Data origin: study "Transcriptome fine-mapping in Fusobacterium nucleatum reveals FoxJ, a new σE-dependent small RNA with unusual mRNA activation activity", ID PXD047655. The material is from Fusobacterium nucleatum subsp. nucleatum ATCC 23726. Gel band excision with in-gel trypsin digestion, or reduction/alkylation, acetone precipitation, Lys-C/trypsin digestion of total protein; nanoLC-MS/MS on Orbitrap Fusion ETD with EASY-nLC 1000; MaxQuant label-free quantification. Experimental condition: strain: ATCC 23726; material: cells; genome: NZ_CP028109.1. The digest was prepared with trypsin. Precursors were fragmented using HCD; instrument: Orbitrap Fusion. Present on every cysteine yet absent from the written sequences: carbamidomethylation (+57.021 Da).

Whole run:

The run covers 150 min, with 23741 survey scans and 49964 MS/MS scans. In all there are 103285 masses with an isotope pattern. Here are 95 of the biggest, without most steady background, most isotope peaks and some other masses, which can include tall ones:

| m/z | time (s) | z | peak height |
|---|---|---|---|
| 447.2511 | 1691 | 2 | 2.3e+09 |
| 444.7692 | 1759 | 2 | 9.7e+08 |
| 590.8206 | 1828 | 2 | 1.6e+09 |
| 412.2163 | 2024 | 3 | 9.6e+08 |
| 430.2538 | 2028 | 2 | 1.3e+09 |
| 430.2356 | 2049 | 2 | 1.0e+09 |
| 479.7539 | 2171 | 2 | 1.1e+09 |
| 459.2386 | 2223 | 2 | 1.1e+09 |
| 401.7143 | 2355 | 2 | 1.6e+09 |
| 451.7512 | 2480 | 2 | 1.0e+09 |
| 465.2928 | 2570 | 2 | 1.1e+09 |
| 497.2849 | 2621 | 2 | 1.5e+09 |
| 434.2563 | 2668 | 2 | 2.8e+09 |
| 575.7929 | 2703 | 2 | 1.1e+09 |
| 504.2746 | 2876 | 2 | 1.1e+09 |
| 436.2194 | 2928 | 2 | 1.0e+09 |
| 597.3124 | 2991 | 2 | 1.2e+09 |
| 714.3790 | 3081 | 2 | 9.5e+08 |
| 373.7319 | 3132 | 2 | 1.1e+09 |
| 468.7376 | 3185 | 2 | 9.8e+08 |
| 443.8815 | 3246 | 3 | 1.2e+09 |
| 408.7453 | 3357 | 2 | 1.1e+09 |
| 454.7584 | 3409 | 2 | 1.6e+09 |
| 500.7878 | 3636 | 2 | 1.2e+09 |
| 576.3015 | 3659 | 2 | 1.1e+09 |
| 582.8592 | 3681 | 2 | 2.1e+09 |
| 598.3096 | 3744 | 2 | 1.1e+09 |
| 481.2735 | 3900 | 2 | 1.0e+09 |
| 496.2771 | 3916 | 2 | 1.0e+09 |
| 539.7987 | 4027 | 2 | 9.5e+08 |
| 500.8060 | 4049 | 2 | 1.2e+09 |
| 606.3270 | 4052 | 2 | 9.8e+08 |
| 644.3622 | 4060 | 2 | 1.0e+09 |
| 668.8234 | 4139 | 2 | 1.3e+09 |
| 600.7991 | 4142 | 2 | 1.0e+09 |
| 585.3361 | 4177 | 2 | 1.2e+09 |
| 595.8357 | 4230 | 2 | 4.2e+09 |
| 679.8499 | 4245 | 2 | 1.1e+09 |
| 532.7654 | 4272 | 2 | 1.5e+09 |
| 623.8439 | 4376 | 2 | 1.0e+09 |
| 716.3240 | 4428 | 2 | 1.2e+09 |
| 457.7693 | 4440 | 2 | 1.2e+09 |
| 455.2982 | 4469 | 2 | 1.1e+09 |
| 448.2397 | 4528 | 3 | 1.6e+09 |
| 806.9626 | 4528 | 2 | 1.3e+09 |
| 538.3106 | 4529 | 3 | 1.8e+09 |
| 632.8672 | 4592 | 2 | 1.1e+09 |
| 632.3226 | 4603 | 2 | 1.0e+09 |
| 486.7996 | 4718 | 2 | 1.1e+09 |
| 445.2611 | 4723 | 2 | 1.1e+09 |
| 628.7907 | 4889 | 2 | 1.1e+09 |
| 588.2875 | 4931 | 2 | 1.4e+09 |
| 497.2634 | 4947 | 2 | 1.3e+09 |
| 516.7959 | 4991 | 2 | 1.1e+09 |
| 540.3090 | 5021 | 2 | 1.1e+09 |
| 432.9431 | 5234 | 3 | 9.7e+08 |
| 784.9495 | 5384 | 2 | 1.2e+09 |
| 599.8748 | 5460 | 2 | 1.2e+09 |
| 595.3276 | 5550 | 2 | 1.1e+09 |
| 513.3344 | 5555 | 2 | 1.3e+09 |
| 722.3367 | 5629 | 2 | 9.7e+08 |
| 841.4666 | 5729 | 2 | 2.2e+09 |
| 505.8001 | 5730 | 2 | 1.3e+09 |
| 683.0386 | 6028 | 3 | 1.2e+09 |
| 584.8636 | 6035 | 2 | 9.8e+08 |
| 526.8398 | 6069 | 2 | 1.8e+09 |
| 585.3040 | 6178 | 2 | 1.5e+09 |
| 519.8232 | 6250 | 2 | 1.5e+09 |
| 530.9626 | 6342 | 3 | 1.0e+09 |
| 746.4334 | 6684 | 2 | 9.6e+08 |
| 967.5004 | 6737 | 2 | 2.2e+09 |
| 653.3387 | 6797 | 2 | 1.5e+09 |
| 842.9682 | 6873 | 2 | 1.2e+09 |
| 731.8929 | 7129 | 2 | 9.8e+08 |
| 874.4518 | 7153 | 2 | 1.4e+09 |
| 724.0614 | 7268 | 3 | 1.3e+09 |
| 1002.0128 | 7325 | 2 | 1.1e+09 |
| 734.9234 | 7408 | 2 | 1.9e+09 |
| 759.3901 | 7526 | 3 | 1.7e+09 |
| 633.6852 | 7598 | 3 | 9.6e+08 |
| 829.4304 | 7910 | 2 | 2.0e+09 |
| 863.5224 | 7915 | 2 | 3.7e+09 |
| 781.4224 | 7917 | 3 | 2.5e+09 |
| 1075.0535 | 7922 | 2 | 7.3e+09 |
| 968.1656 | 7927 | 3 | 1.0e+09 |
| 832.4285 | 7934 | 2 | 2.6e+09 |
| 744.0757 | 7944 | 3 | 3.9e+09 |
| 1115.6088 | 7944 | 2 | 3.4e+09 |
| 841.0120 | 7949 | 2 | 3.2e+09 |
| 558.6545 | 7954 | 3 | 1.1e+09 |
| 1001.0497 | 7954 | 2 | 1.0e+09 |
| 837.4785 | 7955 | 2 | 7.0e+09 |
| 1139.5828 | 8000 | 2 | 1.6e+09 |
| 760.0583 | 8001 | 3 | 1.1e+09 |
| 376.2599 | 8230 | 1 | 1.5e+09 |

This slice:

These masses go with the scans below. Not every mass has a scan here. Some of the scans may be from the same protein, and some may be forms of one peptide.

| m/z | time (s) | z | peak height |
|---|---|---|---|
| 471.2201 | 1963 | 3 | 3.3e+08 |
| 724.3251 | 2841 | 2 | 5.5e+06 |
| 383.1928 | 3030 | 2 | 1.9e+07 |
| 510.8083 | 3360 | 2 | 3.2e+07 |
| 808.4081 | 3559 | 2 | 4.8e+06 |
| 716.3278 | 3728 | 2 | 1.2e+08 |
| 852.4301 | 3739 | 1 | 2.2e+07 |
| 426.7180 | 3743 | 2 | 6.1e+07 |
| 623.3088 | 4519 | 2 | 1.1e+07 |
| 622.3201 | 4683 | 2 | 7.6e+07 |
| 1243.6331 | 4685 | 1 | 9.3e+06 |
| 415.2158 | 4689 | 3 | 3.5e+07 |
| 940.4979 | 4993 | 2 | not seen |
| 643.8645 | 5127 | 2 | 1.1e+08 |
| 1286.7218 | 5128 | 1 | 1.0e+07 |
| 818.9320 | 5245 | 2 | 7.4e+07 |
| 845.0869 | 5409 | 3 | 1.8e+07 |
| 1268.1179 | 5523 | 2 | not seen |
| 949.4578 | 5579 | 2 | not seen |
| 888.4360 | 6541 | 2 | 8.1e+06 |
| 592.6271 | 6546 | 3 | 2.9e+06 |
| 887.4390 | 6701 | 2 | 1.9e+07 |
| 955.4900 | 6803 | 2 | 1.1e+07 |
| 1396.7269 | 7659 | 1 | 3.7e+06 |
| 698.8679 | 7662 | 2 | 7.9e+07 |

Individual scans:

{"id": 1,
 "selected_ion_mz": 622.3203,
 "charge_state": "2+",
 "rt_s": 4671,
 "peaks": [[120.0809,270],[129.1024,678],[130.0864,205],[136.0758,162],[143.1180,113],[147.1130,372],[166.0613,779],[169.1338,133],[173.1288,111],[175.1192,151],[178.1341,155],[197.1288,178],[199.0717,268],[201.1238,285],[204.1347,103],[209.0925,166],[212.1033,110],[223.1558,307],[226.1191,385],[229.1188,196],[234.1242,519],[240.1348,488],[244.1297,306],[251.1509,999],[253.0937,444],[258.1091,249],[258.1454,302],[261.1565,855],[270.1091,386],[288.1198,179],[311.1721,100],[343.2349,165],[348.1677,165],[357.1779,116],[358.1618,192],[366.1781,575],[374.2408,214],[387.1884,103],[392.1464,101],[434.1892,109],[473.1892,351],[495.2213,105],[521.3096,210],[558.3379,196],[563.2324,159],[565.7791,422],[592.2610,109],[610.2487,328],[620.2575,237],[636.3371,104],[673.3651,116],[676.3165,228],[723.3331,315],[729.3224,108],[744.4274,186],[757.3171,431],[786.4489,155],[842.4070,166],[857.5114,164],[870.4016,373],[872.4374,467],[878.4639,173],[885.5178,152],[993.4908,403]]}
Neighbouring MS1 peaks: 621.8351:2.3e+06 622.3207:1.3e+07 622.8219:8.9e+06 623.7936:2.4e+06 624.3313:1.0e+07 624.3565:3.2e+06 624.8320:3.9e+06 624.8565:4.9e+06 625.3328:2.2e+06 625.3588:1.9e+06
Proposed sequence: IHDLEDFINK 99%
Fragment matches:
  120.0809 immonium F
  129.1024 y1-H2O
  130.0864 y1-NH3
  147.1130 y1
  223.1558 a2
  244.1297 y2-NH3
  251.1509 b2
  261.1565 y2
  348.1677 b3-H2O
  358.1618 internal-DLE
  366.1781 b3
  374.2408 y3
  392.1464 internal-EDF
  473.1892 internal-DLED
  495.2213 internal-HDLE
  521.3096 y4
  565.7791 y9++
  636.3371 y5
  723.3331 b6
  842.4070 a7
  870.4016 b7
  878.4639 y7
  993.4908 y8

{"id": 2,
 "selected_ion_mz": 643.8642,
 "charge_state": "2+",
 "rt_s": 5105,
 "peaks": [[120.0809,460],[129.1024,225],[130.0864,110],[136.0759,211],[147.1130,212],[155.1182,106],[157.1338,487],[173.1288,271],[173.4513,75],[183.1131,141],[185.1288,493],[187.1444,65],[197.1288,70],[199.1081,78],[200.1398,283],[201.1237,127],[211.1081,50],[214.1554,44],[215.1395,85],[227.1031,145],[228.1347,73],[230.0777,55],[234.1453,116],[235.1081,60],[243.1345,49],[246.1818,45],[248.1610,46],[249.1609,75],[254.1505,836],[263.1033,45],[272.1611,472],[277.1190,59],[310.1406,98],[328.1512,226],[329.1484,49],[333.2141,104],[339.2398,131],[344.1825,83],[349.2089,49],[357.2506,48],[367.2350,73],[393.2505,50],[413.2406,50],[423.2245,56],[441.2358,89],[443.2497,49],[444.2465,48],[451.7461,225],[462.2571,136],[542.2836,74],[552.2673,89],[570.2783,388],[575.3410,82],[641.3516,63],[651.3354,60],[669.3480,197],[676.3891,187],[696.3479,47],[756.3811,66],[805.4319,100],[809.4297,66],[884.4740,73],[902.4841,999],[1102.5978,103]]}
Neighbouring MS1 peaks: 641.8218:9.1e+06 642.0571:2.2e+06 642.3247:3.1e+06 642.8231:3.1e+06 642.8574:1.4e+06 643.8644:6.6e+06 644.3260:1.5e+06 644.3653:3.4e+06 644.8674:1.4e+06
Proposed sequence: ALSIPETLEVSK 99%
Fragment matches:
  129.1024 y1-H2O
  130.0864 y1-NH3
  147.1130 y1
  157.1338 a2
  173.1288 internal-LS-CO
  183.1131 internal-LS-H2O
  185.1288 b2
  187.1444 internal-TL-CO
  197.1288 internal-TL-H2O
  199.1081 internal-PE-CO
  201.1237 internal-LS
  215.1395 internal-TL
  227.1031 internal-PE
  234.1453 y2
  243.1345 internal-LE
  254.1505 b3-H2O
  272.1611 b3
  310.1406 internal-PET-H2O
  328.1512 internal-PET
  333.2141 y3
  344.1825 internal-ETL
  367.2350 b4-H2O
  441.2358 internal-IPET
  443.2497 internal-TLEV
  444.2465 y4-H2O
  451.7461 y8++
  462.2571 y4
  570.2783 internal-PETLE
  575.3410 y5
  669.3480 internal-PETLEV
  676.3891 y6
  805.4319 y7
  884.4740 y8-H2O
  902.4841 y8
  1102.5978 y10

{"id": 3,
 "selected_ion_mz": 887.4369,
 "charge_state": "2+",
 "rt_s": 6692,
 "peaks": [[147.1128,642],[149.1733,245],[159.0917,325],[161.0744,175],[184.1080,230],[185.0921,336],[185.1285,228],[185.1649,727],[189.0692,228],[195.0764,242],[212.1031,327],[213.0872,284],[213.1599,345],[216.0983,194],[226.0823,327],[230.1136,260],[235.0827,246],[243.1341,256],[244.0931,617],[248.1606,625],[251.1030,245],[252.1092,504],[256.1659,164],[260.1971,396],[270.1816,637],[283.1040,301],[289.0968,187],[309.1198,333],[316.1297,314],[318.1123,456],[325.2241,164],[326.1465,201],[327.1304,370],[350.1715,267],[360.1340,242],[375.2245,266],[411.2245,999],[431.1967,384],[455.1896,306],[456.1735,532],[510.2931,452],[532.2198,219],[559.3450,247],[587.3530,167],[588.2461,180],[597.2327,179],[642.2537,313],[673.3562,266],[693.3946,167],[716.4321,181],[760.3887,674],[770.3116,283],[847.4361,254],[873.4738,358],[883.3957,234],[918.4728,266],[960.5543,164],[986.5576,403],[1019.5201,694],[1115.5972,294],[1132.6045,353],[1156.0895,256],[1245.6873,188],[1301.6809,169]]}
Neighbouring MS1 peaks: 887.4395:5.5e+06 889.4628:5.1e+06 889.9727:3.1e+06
Proposed sequence: QTNEWELISYVYTK 99%
Fragment matches:
  147.1128 y1
  159.0917 immonium W
  212.1031 b2-H2O
  213.0872 b2-NH3
  230.1136 b2
  248.1606 y2
  326.1465 b3-H2O
  327.1304 b3-NH3
  350.1715 internal-SYV
  411.2245 y3
  455.1896 b4-H2O
  456.1735 b4-NH3
  510.2931 y4
  642.2537 b5-NH3
  673.3562 y5
  760.3887 y6
  770.3116 b6-H2O
  873.4738 y7
  883.3957 b7-H2O
  986.5576 y8
  1115.5972 y9
  1301.6809 y10
Likely co-fragmented peptide: VIGMELITACQAIDLK/2 at m/z 887.98, with b2 213.1599, y2 260.1971, b3 270.1816, y3 375.2245, y5 559.3450, y7 847.4361, y8 918.4728, y9 1019.5201, y10 1132.6045, y11 1245.6873

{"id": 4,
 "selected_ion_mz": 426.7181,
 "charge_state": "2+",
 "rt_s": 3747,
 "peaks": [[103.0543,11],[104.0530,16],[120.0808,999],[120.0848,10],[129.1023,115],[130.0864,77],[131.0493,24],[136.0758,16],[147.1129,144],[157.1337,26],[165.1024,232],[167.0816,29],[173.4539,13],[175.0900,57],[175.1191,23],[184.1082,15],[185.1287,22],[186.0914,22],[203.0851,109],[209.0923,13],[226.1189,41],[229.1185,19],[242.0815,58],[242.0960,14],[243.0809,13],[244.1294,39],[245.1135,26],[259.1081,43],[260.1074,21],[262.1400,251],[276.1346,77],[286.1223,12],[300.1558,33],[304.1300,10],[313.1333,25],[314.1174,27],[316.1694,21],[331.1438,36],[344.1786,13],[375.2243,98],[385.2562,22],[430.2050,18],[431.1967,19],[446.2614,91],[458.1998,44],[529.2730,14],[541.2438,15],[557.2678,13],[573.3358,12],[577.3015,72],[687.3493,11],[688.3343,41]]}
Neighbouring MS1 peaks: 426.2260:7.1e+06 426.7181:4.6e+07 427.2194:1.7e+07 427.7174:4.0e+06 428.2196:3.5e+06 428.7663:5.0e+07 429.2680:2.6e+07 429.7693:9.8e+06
Proposed sequence: FQMALDK 99%
Fragment matches:
  104.0530 immonium M
  120.0808 immonium F
  129.1023 y1-H2O
  130.0864 y1-NH3
  147.1129 y1
  157.1337 internal-AL-CO
  175.0900 internal-MA-CO
  185.1287 internal-AL
  203.0851 internal-MA
  229.1185 internal-LD
  244.1294 y2-H2O
  245.1135 y2-NH3
  259.1081 b2-NH3
  260.1074 internal-QM
  262.1400 y2
  276.1346 b2
  300.1558 internal-ALD
  316.1694 internal-MAL
  331.1438 internal-QMA
  344.1786 y6-H2O++
  375.2243 y3
  431.1967 internal-MALD
  446.2614 y4
  577.3015 y5
  687.3493 y6-H2O
  688.3343 y6-NH3

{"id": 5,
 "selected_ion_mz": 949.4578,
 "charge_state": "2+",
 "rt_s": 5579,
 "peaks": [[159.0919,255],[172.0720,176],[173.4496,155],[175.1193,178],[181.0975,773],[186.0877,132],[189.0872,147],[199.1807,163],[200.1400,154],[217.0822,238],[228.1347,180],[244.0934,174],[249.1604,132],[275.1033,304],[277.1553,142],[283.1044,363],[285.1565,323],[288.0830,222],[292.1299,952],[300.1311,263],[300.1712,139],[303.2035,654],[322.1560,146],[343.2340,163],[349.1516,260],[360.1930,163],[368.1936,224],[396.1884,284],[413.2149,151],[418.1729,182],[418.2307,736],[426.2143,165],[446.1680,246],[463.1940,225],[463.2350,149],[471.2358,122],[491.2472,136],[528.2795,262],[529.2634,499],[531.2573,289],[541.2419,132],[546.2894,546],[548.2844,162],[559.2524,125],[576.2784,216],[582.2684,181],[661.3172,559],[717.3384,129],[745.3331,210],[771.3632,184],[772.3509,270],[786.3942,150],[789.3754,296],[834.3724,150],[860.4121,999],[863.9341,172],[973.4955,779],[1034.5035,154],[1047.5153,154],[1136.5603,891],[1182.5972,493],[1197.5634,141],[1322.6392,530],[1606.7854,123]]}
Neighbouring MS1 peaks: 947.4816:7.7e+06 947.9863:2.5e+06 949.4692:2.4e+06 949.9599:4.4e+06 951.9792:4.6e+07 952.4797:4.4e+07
Proposed sequence: YQGNIWYLAQDENGVK 99%
Fragment matches:
  159.0919 immonium W
  172.0720 internal-GN
  186.0877 internal-QG
  200.1400 internal-NI-CO
  228.1347 internal-NI
  244.0934 internal-QD
  249.1604 internal-YL-CO
  275.1033 b2-NH3
  277.1553 internal-YL
  285.1565 internal-GNI
  292.1299 b2
  300.1311 internal-QGN
  300.1712 internal-IW
  303.2035 y3
  349.1516 b3
  413.2149 internal-QGNI
  446.1680 b4-NH3
  463.1940 b4
  463.2350 internal-IWY
  471.2358 internal-GNIW
  528.2795 y5-H2O
  529.2634 y5-NH3
  546.2894 y5
  548.2844 a5
  559.2524 b5-NH3
  576.2784 b5
  661.3172 y6
  745.3331 b6-NH3
  771.3632 y7-H2O
  772.3509 y7-NH3
  789.3754 y7
  860.4121 y8
  973.4955 y9
  1136.5603 y10
  1322.6392 y11
  1606.7854 y14

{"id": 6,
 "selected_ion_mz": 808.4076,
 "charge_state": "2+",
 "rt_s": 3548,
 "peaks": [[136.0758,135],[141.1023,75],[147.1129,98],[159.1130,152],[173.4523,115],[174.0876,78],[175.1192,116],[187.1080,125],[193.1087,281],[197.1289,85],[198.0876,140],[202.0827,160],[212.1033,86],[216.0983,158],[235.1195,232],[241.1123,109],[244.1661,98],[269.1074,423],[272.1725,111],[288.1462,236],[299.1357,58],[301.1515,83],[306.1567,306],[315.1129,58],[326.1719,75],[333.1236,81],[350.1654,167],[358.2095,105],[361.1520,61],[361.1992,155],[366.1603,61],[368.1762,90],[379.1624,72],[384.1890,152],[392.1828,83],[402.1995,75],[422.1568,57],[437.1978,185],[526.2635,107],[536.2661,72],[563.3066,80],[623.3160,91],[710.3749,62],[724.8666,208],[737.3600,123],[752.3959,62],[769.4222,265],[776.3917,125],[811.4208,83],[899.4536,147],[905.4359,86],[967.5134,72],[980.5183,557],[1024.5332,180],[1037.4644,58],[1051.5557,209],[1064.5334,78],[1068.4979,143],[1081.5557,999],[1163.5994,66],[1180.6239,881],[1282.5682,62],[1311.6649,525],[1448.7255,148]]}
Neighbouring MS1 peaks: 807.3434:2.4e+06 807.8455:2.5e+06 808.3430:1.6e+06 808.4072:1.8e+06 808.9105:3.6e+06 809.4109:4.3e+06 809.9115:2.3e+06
Proposed sequence: SVNTYAPNPSNINPK 99%
Fragment matches:
  136.0758 immonium Y
  147.1129 y1
  159.1130 a2
  187.1080 b2
  244.1661 y2
  299.1357 internal-NPS
  301.1515 b3
  358.2095 y3
  361.1520 internal-NTY-H2O
  379.1624 internal-NTY
  384.1890 b4-H2O
  402.1995 b4
  526.2635 internal-PSNIN
  623.3160 internal-PNPSNI
  752.3959 y7-NH3
  769.4222 y7
  980.5183 y9
  1051.5557 y10

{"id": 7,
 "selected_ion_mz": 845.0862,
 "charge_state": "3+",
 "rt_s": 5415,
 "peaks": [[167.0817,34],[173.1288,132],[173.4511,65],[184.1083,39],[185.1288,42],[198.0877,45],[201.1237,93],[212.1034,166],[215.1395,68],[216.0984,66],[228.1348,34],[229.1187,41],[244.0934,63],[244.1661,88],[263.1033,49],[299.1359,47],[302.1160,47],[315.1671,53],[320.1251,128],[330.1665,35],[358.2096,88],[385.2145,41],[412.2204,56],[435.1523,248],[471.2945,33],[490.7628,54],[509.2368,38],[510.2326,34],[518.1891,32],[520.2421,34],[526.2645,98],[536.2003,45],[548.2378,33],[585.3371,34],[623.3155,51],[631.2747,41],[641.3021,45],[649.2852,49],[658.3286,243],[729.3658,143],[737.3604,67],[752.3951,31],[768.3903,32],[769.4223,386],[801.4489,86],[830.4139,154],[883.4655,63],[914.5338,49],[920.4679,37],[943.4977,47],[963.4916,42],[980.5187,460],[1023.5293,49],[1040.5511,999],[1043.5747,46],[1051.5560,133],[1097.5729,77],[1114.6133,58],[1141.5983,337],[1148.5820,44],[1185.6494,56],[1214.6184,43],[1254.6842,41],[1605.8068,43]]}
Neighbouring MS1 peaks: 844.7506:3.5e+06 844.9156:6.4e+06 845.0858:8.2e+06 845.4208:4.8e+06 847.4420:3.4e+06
Proposed sequence: SLNEGATLMSVNTYAPNPSNINPK selected as M+1 90%
Fragment matches:
  173.1288 a2
  201.1237 b2
  244.1661 y2
  299.1359 internal-NPS
  315.1671 b3
  358.2096 y3
  385.2145 y7++
  412.2204 internal-PSNI
  471.2945 y4
  490.7628 y9++
  510.2326 internal-PNPSN
  526.2645 internal-PSNIN
  585.3371 y5
  623.3155 internal-PNPSNI
  752.3951 y7-NH3
  768.3903 b8-H2O
  769.4223 y7
  883.4655 y8
  963.4916 y9-NH3
  980.5187 y9
  1051.5560 y10
  1214.6184 y11

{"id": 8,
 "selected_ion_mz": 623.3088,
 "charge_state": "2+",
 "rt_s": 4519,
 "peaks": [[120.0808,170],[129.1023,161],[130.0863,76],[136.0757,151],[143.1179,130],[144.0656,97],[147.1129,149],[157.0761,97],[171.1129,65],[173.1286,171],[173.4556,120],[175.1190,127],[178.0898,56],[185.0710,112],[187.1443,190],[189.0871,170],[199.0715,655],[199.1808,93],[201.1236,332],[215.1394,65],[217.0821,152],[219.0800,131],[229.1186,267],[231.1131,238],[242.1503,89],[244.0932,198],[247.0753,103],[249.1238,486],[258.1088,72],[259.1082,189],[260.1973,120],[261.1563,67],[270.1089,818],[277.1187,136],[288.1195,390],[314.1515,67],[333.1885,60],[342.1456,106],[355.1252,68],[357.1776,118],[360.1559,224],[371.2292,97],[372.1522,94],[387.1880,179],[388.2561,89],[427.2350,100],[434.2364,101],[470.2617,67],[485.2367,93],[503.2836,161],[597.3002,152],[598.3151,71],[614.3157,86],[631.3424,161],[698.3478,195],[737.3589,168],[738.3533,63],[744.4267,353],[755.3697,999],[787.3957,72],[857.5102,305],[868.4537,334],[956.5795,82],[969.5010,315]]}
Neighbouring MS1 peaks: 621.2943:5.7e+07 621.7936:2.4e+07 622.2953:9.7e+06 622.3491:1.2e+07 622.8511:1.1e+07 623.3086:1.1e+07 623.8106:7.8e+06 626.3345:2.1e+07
Proposed sequence: EFTLGTYTGTR 99%
Fragment matches:
  120.0808 immonium F
  136.0757 immonium Y
  175.1190 y1
  249.1238 a2
  259.1082 b2-H2O
  277.1187 b2
  333.1885 y3
  360.1559 b3-H2O
  434.2364 y4
  597.3002 y5
  698.3478 y6
  737.3589 y7-H2O
  755.3697 y7
  868.4537 y8
  969.5010 y9
Likely co-fragmented peptide: DTAVILQDQLK/2 at m/z 622.35, with y1 147.1129, b2 217.0821, y2 260.1973, b3 288.1195, b4 387.1880, y3 388.2561, y4 503.2836, y5 631.3424, y6 744.4267, y7 857.5102, y8 956.5795

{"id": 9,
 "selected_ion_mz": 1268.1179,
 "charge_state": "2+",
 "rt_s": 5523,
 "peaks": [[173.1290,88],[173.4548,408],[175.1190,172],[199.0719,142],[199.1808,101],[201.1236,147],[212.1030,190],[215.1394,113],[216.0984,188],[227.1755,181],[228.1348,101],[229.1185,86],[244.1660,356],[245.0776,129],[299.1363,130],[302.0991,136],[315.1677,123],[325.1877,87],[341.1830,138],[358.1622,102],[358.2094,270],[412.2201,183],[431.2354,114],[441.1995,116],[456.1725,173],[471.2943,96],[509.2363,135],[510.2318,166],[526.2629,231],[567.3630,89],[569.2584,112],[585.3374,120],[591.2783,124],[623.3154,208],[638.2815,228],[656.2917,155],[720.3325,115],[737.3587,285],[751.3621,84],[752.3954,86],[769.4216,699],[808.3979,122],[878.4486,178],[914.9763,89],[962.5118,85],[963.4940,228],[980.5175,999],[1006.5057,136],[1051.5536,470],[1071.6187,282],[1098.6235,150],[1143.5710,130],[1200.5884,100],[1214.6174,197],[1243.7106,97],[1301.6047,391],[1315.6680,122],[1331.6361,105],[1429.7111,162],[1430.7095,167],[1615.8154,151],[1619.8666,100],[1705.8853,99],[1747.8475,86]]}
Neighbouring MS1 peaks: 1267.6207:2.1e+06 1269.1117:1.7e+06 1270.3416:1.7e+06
Proposed sequence: SLDEGATLMSVNTYAPNPSNINPK selected as M+2 90% / SLDDGATLM[Oxidation]SVNTYAPNPSNINPK 10%
More than one peptide fits the precursor and some of the fragments.
Fragment matches (best match):
  173.1290 a2
  201.1236 b2
  212.1030 internal-PN
  215.1394 internal-TL
  216.0984 internal-NT
  228.1348 internal-NI
  229.1185 internal-LD
  244.1660 y2
  245.0776 internal-DE
  299.1363 internal-NPS
  302.0991 internal-DEG
  315.1677 internal-VNT
  325.1877 internal-INP
  341.1830 y3-NH3
  358.1622 internal-LDE
  358.2094 y3
  412.2201 internal-PSNI
  431.2354 internal-LMSV
  471.2943 y4
  510.2318 internal-PNPSN
  526.2629 internal-PSNIN
  585.3374 y5
  623.3154 internal-PNPSNI
  656.2917 b7-H2O
  752.3954 y7-NH3
  769.4216 y7
  962.5118 y9-H2O
  963.4940 y9-NH3
  980.5175 y9
  1051.5536 y10
  1214.6174 y11
  1301.6047 b13-H2O
  1315.6680 y12
  1429.7111 y13
  1430.7095 y13 isotope
  1615.8154 y15

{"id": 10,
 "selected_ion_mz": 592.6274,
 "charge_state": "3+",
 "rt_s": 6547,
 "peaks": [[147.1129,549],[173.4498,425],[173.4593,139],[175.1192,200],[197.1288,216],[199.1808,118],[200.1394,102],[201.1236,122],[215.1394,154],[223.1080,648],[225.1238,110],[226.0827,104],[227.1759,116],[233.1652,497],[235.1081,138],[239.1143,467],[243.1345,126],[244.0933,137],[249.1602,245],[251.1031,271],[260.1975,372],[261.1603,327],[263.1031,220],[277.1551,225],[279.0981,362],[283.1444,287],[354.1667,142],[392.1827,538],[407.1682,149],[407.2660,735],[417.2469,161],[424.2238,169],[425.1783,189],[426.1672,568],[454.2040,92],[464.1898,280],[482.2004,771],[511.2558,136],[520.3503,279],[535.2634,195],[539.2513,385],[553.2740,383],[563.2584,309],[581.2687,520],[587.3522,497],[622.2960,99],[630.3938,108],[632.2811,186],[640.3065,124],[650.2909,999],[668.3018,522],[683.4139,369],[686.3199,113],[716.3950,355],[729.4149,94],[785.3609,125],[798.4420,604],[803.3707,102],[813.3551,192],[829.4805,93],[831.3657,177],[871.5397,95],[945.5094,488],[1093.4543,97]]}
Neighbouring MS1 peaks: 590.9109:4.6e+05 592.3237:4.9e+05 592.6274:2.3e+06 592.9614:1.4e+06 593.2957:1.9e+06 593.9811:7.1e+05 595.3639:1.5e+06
Proposed sequence: HTGEGVSYFDYIFIK 99%
Fragment matches:
  147.1129 y1
  223.1080 internal-SY-CO
  226.0827 internal-GEG-H2O
  233.1652 internal-IF-CO
  235.1081 internal-FD-CO
  239.1143 b2
  244.0933 internal-GEG
  249.1602 internal-YI-CO
  251.1031 internal-SY
  260.1975 y2
  261.1603 internal-IF
  263.1031 internal-FD
  277.1551 internal-YI
  279.0981 internal-DY
  392.1827 internal-DYI
  407.1682 b4-H2O
  407.2660 y3
  424.2238 internal-YIF
  425.1783 b4
  426.1672 internal-YFD
  454.2040 a5
  464.1898 b5-H2O
  482.2004 b5
  520.3503 y4
  539.2513 internal-FDYI
  553.2740 a6
  563.2584 b6-H2O
  581.2687 b6
  640.3065 a7
  650.2909 b7-H2O
  668.3018 b7
  683.4139 y5
  798.4420 y6
  803.3707 a8
  813.3551 b8-H2O
  831.3657 b8
  945.5094 y7
  1093.4543 b10

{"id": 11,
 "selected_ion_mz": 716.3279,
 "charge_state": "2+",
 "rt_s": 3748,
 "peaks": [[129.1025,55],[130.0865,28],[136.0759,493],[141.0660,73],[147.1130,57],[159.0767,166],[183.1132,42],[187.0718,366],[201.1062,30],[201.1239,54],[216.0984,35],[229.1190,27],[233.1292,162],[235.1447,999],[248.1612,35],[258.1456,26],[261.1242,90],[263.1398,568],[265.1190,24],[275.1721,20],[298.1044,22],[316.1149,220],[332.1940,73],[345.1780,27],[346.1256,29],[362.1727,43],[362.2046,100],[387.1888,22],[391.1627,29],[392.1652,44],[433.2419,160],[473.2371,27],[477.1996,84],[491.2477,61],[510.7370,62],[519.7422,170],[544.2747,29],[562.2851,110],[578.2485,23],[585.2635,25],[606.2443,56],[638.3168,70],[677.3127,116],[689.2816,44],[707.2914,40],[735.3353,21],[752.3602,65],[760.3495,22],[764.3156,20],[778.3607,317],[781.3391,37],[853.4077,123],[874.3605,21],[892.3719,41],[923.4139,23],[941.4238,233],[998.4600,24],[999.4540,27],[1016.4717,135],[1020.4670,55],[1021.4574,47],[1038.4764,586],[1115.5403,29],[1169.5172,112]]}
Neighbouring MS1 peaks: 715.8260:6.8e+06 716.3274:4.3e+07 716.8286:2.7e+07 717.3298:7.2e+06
Proposed sequence: YVMPYTDETGQK 99%
Fragment matches:
  129.1025 y1-H2O
  130.0865 y1-NH3
  136.0759 immonium Y
  141.0660 internal-TG-H2O
  147.1130 y1
  159.0767 internal-TG
  233.1292 internal-PY-CO
  235.1447 a2
  258.1456 y2-NH3
  261.1242 internal-PY
  263.1398 b2
  265.1190 internal-YT
  275.1721 y2
  332.1940 y3
  346.1256 internal-TDE
  362.1727 internal-PYT
  392.1652 internal-MPY
  433.2419 y4
  477.1996 internal-PYTD
  510.7370 y9-H2O++
  519.7422 y9++
  544.2747 y5-H2O
  562.2851 y5
  585.2635 y10++
  606.2443 internal-PYTDE
  677.3127 y6
  707.2914 internal-PYTDET
  760.3495 y7-H2O
  778.3607 y7
  923.4139 y8-H2O
  941.4238 y8
  1020.4670 y9-H2O
  1021.4574 y9-NH3
  1038.4764 y9
  1169.5172 y10

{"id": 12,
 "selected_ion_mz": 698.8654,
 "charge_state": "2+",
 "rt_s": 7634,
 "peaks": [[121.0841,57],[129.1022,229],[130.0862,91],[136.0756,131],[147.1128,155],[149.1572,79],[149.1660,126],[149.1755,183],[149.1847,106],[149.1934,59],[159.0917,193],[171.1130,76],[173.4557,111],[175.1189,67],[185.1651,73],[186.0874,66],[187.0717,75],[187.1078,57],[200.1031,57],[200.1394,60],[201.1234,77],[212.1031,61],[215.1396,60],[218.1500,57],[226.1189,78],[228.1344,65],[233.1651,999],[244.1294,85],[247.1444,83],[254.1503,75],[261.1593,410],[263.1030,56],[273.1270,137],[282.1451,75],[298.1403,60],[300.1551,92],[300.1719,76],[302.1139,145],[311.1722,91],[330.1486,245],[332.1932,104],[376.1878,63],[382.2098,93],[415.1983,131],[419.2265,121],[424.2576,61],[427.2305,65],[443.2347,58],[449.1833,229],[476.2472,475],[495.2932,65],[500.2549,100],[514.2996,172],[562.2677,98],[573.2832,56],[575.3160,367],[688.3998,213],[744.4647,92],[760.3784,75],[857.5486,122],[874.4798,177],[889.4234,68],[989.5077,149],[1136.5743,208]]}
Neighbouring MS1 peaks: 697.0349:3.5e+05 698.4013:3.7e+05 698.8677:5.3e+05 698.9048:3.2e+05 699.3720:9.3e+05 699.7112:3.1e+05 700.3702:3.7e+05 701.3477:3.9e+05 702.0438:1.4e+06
Proposed sequence: FLFDWLVGSANK 99%
Fragment matches:
  129.1022 y1-H2O
  130.0862 y1-NH3
  147.1128 y1
  159.0917 immonium W
  186.0874 internal-AN
  233.1651 a2
  244.1294 y2-NH3
  261.1593 b2
  263.1030 internal-FD
  300.1719 internal-WL
  302.1139 internal-DW
  332.1932 y3
  376.1878 internal-LFD
  415.1983 internal-DWL
  419.2265 y4
  449.1833 internal-FDW
  476.2472 y5
  562.2677 internal-LFDW
  575.3160 y6
  688.3998 y7
  874.4798 y8
  989.5077 y9
  1136.5743 b10

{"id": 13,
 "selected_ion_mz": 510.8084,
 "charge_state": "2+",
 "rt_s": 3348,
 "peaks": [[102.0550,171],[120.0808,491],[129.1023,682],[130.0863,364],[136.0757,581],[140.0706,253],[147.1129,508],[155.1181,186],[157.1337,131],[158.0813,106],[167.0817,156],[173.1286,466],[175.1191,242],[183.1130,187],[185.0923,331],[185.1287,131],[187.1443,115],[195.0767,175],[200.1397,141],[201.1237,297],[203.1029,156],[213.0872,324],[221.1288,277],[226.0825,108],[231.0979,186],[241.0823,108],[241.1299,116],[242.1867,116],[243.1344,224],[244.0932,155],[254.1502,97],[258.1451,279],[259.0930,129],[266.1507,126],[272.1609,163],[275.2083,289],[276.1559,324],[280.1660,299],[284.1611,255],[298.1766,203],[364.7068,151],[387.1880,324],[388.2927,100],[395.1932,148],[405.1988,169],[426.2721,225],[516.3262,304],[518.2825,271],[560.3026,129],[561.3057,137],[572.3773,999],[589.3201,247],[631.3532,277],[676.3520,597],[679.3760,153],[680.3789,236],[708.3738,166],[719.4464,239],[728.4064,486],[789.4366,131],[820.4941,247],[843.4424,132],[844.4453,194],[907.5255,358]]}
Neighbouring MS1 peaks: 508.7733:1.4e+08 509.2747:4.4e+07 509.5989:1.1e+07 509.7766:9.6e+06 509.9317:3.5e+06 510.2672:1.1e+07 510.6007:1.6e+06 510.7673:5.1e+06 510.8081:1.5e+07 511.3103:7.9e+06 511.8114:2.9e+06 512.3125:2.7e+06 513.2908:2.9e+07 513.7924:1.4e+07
Proposed sequence: LSTFPSIKK 99%
Fragment matches:
  120.0808 immonium F
  129.1023 y1-H2O
  130.0863 y1-NH3
  147.1129 y1
  173.1286 a2
  183.1130 b2-H2O
  201.1237 b2
  275.2083 y2
  280.1660 internal-PSI-H2O
  284.1611 b3-H2O
  298.1766 internal-PSI
  388.2927 y3
  426.2721 internal-PSIK
  572.3773 y5
  719.4464 y6
  820.4941 y7
  907.5255 y8

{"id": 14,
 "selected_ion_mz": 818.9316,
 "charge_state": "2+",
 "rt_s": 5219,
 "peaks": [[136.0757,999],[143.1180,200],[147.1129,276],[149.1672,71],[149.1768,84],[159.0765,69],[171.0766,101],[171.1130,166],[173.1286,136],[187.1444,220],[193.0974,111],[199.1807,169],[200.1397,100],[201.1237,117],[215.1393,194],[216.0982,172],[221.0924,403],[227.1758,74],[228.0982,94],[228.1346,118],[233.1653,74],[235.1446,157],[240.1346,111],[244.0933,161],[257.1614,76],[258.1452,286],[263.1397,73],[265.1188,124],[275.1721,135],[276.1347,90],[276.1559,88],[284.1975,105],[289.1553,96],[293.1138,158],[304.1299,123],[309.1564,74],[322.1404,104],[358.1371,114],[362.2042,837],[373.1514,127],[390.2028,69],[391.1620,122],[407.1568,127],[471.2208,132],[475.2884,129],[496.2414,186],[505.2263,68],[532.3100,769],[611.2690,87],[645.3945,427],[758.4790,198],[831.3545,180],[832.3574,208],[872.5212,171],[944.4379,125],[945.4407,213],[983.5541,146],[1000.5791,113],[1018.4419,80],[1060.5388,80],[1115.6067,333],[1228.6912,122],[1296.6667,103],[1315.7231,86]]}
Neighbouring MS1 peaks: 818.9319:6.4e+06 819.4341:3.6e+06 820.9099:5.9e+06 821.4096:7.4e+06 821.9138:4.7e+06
Proposed sequence: YGTSLDQNLLGISQK 99%
Fragment matches:
  136.0757 immonium Y
  143.1180 internal-LG-CO
  147.1129 y1
  159.0765 internal-GT
  171.1130 internal-LG
  173.1286 internal-SL-CO
  193.0974 a2
  199.1807 internal-LL-CO
  200.1397 internal-NL-CO
  201.1237 internal-SL
  216.0982 internal-SQ
  221.0924 b2
  227.1758 internal-LL
  228.1346 internal-NL
  244.0933 internal-DQ
  257.1614 y2-H2O
  258.1452 y2-NH3
  275.1721 y2
  284.1975 internal-LLG
  304.1299 b3-H2O
  322.1404 b3
  358.1371 internal-DQN
  362.2042 y3
  391.1620 b4-H2O
  471.2208 internal-LDQN
  475.2884 y4
  532.3100 y5
  645.3945 y6
  758.4790 y7
  872.5212 y8
  983.5541 y9-NH3
  1000.5791 y9
  1115.6067 y10
  1228.6912 y11
  1315.7231 y12

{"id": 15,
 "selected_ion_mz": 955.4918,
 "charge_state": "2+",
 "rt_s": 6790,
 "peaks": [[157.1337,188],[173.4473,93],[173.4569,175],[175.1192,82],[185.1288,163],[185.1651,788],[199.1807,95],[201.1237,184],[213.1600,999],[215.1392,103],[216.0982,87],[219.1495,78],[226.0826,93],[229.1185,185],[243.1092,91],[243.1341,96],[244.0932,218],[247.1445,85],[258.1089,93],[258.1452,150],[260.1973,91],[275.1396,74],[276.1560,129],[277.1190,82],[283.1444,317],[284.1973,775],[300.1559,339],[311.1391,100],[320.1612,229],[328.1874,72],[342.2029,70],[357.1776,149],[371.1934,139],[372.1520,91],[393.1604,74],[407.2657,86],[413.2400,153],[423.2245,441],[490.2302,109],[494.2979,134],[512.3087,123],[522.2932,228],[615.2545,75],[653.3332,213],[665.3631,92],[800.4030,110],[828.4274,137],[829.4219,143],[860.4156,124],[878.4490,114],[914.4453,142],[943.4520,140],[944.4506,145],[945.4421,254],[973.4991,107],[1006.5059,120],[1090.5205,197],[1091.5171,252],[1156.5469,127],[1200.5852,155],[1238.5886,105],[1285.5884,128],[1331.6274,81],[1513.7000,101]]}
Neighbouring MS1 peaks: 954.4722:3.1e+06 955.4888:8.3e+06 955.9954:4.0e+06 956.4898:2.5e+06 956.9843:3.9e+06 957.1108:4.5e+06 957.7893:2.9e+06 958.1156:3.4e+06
Proposed sequence: VIAIDIENQNFMVFEK 99%
Fragment matches:
  157.1337 internal-IA-CO
  185.1288 internal-IA
  185.1651 a2
  201.1237 internal-ID-CO
  213.1600 b2
  215.1392 internal-IE-CO
  216.0982 internal-EN-CO
  219.1495 internal-VF-CO
  226.0826 internal-EN-H2O
  229.1185 internal-ID
  243.1092 internal-NQ
  243.1341 internal-IE
  244.0932 internal-EN
  247.1445 internal-VF
  258.1452 y2-H2O
  276.1560 y2
  277.1190 internal-FE
  284.1973 b3
  300.1559 internal-AID
  342.2029 internal-IDI
  357.1776 internal-IEN
  372.1520 internal-ENQ
  393.1604 internal-NFM
  413.2400 internal-IAID
  423.2245 y3
  494.2979 b5-H2O
  512.3087 b5
  522.2932 y4
  653.3332 y5
  800.4030 y6
  914.4453 y7
  1156.5469 y9
  1285.5884 y10
  1513.7000 y12

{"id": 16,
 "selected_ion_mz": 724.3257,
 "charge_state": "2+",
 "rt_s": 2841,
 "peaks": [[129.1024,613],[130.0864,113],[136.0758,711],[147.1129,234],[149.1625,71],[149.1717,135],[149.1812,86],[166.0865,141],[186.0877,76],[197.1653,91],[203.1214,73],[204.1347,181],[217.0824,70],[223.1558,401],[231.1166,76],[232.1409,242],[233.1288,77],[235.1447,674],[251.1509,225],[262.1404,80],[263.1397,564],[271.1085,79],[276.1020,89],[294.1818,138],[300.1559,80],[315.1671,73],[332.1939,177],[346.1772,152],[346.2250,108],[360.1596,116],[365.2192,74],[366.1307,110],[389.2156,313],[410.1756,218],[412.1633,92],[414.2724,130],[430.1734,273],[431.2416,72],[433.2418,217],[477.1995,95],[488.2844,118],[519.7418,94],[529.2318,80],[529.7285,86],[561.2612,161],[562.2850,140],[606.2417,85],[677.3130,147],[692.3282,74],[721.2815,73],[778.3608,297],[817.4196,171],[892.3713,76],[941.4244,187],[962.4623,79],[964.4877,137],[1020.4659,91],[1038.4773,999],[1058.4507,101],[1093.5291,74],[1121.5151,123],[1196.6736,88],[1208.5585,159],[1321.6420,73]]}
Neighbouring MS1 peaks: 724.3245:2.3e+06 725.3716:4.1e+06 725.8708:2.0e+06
Compared with scan 11, the neutral mass is about 16.00 Da heavier. The peaks in common include that scan's y3, y4, y5, y6, y7, y8, y9 and y9++.
Proposed sequence: YVM[Oxidation]PYTDETGQK 99%
Fragment matches:
  129.1024 y1-H2O
  130.0864 y1-NH3
  136.0758 immonium Y
  147.1129 y1
  186.0877 internal-GQ
  217.0824 internal-TD
  235.1447 a2
  263.1397 b2
  315.1671 y3-NH3
  332.1939 y3
  346.1772 b3-CH4SO
  410.1756 b3
  433.2418 y4
  477.1995 internal-PYTD
  519.7418 y9++
  562.2850 y5
  606.2417 internal-PYTDE
  677.3130 y6
  692.3282 parent-CH4SO++
  778.3608 y7
  941.4244 y8
  1020.4659 y9-H2O
  1038.4773 y9
  1121.5151 y10-CH4SO

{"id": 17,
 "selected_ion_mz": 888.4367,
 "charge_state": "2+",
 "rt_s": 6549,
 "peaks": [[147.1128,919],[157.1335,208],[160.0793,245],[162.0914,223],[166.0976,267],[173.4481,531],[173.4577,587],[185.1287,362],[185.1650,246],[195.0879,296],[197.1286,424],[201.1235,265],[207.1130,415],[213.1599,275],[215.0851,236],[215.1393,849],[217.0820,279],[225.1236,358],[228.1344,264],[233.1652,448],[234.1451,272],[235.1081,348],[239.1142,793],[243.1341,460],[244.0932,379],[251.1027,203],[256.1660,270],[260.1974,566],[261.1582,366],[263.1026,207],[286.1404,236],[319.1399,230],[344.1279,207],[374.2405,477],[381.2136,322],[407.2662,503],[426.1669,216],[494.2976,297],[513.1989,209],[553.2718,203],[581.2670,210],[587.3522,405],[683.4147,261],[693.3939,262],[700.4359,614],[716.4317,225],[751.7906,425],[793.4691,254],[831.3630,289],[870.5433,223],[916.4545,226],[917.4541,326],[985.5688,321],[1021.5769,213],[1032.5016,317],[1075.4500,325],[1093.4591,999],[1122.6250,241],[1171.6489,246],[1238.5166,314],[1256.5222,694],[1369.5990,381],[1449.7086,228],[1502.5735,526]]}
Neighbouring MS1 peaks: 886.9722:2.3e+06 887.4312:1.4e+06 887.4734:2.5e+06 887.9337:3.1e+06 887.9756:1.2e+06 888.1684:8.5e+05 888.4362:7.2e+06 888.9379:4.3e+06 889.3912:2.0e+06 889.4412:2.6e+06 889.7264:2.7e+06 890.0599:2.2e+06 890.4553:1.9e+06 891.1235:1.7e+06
Same neutral mass as scan 10, at another charge and at about the same time. Shared peaks include that scan's b2, b6, b8, b10, y1, y2, y3 and y5.
Proposed sequence: HTGEGVSYFDYIFIK 98%
Fragment matches:
  147.1128 y1
  239.1142 b2
  244.0932 internal-GEG
  260.1974 y2
  286.1404 internal-EGV
  407.2662 y3
  426.1669 internal-YFD
  513.1989 internal-SYFD
  553.2718 a6
  581.2670 b6
  683.4147 y5
  831.3630 b8
  1075.4500 b10-H2O
  1093.4591 b10
  1238.5166 b11-H2O
  1256.5222 b11
  1369.5990 b12

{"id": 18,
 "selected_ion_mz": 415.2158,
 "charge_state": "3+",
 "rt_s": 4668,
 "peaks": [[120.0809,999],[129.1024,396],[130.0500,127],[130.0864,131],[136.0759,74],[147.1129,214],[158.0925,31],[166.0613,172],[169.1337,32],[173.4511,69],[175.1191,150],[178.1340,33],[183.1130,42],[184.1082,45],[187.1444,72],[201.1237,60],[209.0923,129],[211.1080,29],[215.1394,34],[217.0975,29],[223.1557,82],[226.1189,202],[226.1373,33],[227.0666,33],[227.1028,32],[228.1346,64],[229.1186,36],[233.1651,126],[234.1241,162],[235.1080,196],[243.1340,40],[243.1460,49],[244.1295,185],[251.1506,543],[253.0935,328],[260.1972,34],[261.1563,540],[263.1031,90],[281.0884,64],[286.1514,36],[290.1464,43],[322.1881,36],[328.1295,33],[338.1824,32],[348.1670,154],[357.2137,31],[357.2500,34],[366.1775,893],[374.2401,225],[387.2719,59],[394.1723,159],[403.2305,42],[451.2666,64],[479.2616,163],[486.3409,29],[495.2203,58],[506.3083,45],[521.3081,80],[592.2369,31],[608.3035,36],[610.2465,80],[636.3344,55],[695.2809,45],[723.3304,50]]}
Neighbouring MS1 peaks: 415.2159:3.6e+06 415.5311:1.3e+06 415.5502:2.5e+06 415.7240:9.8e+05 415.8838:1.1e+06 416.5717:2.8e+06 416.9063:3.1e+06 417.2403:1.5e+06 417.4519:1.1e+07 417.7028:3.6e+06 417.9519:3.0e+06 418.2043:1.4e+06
Same neutral mass as scan 1, in a different charge state and at about the same time. The peaks in common include that scan's b2, b3, b6, y1, y2, y3, y4 and y5.
Proposed sequence: IHDLEDFINK 99%
Fragment matches:
  120.0809 immonium F
  129.1024 y1-H2O
  130.0864 y1-NH3
  147.1129 y1
  201.1237 internal-DL-CO
  215.1394 internal-LE-CO
  223.1557 a2
  228.1346 internal-IN
  229.1186 internal-DL
  235.1080 internal-DF-CO
  243.1340 internal-LE
  243.1460 y2-H2O
  244.1295 y2-NH3
  251.1506 b2
  253.0935 internal-HD
  261.1563 y2
  263.1031 internal-DF
  338.1824 a3
  348.1670 b3-H2O
  357.2137 y3-NH3
  366.1775 b3
  374.2401 y3
  451.2666 a4
  479.2616 b4
  495.2203 internal-HDLE
  521.3081 y4
  608.3035 b5
  636.3344 y5
  723.3304 b6

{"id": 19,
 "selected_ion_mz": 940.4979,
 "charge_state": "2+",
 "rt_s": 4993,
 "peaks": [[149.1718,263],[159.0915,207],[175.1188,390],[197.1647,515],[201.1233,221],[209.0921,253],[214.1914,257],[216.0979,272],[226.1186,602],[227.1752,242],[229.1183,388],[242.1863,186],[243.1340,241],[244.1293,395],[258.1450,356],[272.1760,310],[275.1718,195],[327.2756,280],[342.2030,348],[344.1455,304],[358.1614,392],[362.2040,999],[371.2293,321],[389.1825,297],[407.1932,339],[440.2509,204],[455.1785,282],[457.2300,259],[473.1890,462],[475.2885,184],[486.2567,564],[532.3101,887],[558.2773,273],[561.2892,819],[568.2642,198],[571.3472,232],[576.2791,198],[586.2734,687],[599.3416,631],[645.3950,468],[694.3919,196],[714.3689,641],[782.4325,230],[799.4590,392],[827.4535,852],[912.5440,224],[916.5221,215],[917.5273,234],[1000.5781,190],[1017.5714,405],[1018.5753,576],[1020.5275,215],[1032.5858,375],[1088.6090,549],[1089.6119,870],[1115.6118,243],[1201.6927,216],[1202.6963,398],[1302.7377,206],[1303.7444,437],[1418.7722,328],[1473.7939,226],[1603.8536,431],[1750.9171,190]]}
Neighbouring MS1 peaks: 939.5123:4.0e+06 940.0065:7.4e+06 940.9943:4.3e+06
Against scan 14, the neutral mass is about 243.13 Da heavier. The peaks in common include that scan's y2, y3, y4, y5, y6, y9 and y10.
Proposed sequence: DKYGTSLDQNLLGISQK 90%
Fragment matches:
  226.1186 b2-H2O
  244.1293 b2
  258.1450 y2-NH3
  275.1718 y2
  362.2040 y3
  371.2293 internal-LGIS
  389.1825 b3-H2O
  407.1932 b3
  475.2885 y4
  532.3101 y5
  645.3950 y6
  1000.5781 y9
  1115.6118 y10
  1473.7939 y14
Likely co-fragmented peptide: KFGGADTLATSNTIAAAIR/2 at m/z 939.51, with y1 175.1188, b6 576.2791, y9 916.5221, y10 1017.5714, y11 1088.6090, y12 1201.6927, y13 1302.7377

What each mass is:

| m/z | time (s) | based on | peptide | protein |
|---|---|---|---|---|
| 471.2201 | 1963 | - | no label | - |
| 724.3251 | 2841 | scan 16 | YVM[Oxidation]PYTDETGQK | SH3b domain-containing protein (D5RC10) |
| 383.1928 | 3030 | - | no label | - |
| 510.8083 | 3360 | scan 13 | LSTFPSIKK | SH3b domain-containing protein (D5RC10) |
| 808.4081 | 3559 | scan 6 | SVNTYAPNPSNINPK | SH3b domain-containing protein (D5RC10) |
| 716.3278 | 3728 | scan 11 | YVMPYTDETGQK | SH3b domain-containing protein (D5RC10) |
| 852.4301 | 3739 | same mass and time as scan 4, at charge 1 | FQMALDK | SH3b domain-containing protein (D5RC10) |
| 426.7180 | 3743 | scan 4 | FQMALDK | SH3b domain-containing protein (D5RC10) |
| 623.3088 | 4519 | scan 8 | EFTLGTYTGTR | SH3b domain-containing protein (D5RC10) |
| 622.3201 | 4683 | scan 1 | IHDLEDFINK | SH3b domain-containing protein (D5RC10) |
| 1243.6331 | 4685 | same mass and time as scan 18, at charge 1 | IHDLEDFINK | SH3b domain-containing protein (D5RC10) |
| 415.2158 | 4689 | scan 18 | IHDLEDFINK | SH3b domain-containing protein (D5RC10) |
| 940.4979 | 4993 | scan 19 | DKYGTSLDQNLLGISQK | SH3b domain-containing protein (D5RC10) |
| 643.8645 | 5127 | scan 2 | ALSIPETLEVSK | SH3b domain-containing protein (D5RC10) |
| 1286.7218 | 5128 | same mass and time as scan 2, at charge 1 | ALSIPETLEVSK | SH3b domain-containing protein (D5RC10) |
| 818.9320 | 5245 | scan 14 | YGTSLDQNLLGISQK | SH3b domain-containing protein (D5RC10) |
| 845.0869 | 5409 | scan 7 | SLNEGATLMSVNTYAPNPSNINPK selected as M+1 | SH3b domain-containing protein (D5RC10) |
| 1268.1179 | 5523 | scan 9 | SLDEGATLMSVNTYAPNPSNINPK selected as M+2 | SH3b domain-containing protein (D5RC10) (or a close relative) |
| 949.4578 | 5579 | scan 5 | YQGNIWYLAQDENGVK | SH3b domain-containing protein (D5RC10) (or a close relative) |
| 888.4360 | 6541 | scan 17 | HTGEGVSYFDYIFIK | SH3b domain-containing protein (D5RC10) |
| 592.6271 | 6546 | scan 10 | HTGEGVSYFDYIFIK | SH3b domain-containing protein (D5RC10) |
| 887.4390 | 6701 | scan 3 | QTNEWELISYVYTK | SH3b domain-containing protein (D5RC10) |
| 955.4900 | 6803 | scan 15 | VIAIDIENQNFMVFEK | SH3b domain-containing protein (D5RC10) |
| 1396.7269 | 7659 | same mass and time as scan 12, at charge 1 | FLFDWLVGSANK | SH3b domain-containing protein (D5RC10) |
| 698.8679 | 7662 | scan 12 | FLFDWLVGSANK | SH3b domain-containing protein (D5RC10) |

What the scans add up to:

- Scans 1, 2, 3, 4, 5, 6, 7, 8, 9, 10, 11, 12, 13, 14, 15, 16, 17, 18 and 19: 16 peptides of SH3b domain-containing protein (HMPREF0397_0745, D5RC10). These scans cover residues 58-72, 106-121, 136-176, 180-196, 222-233, 236-244, 249-264, 267-280, 303-314, 351-361 and 373-384 of its 400 residues. 2 of the peptides could also come from a close relative.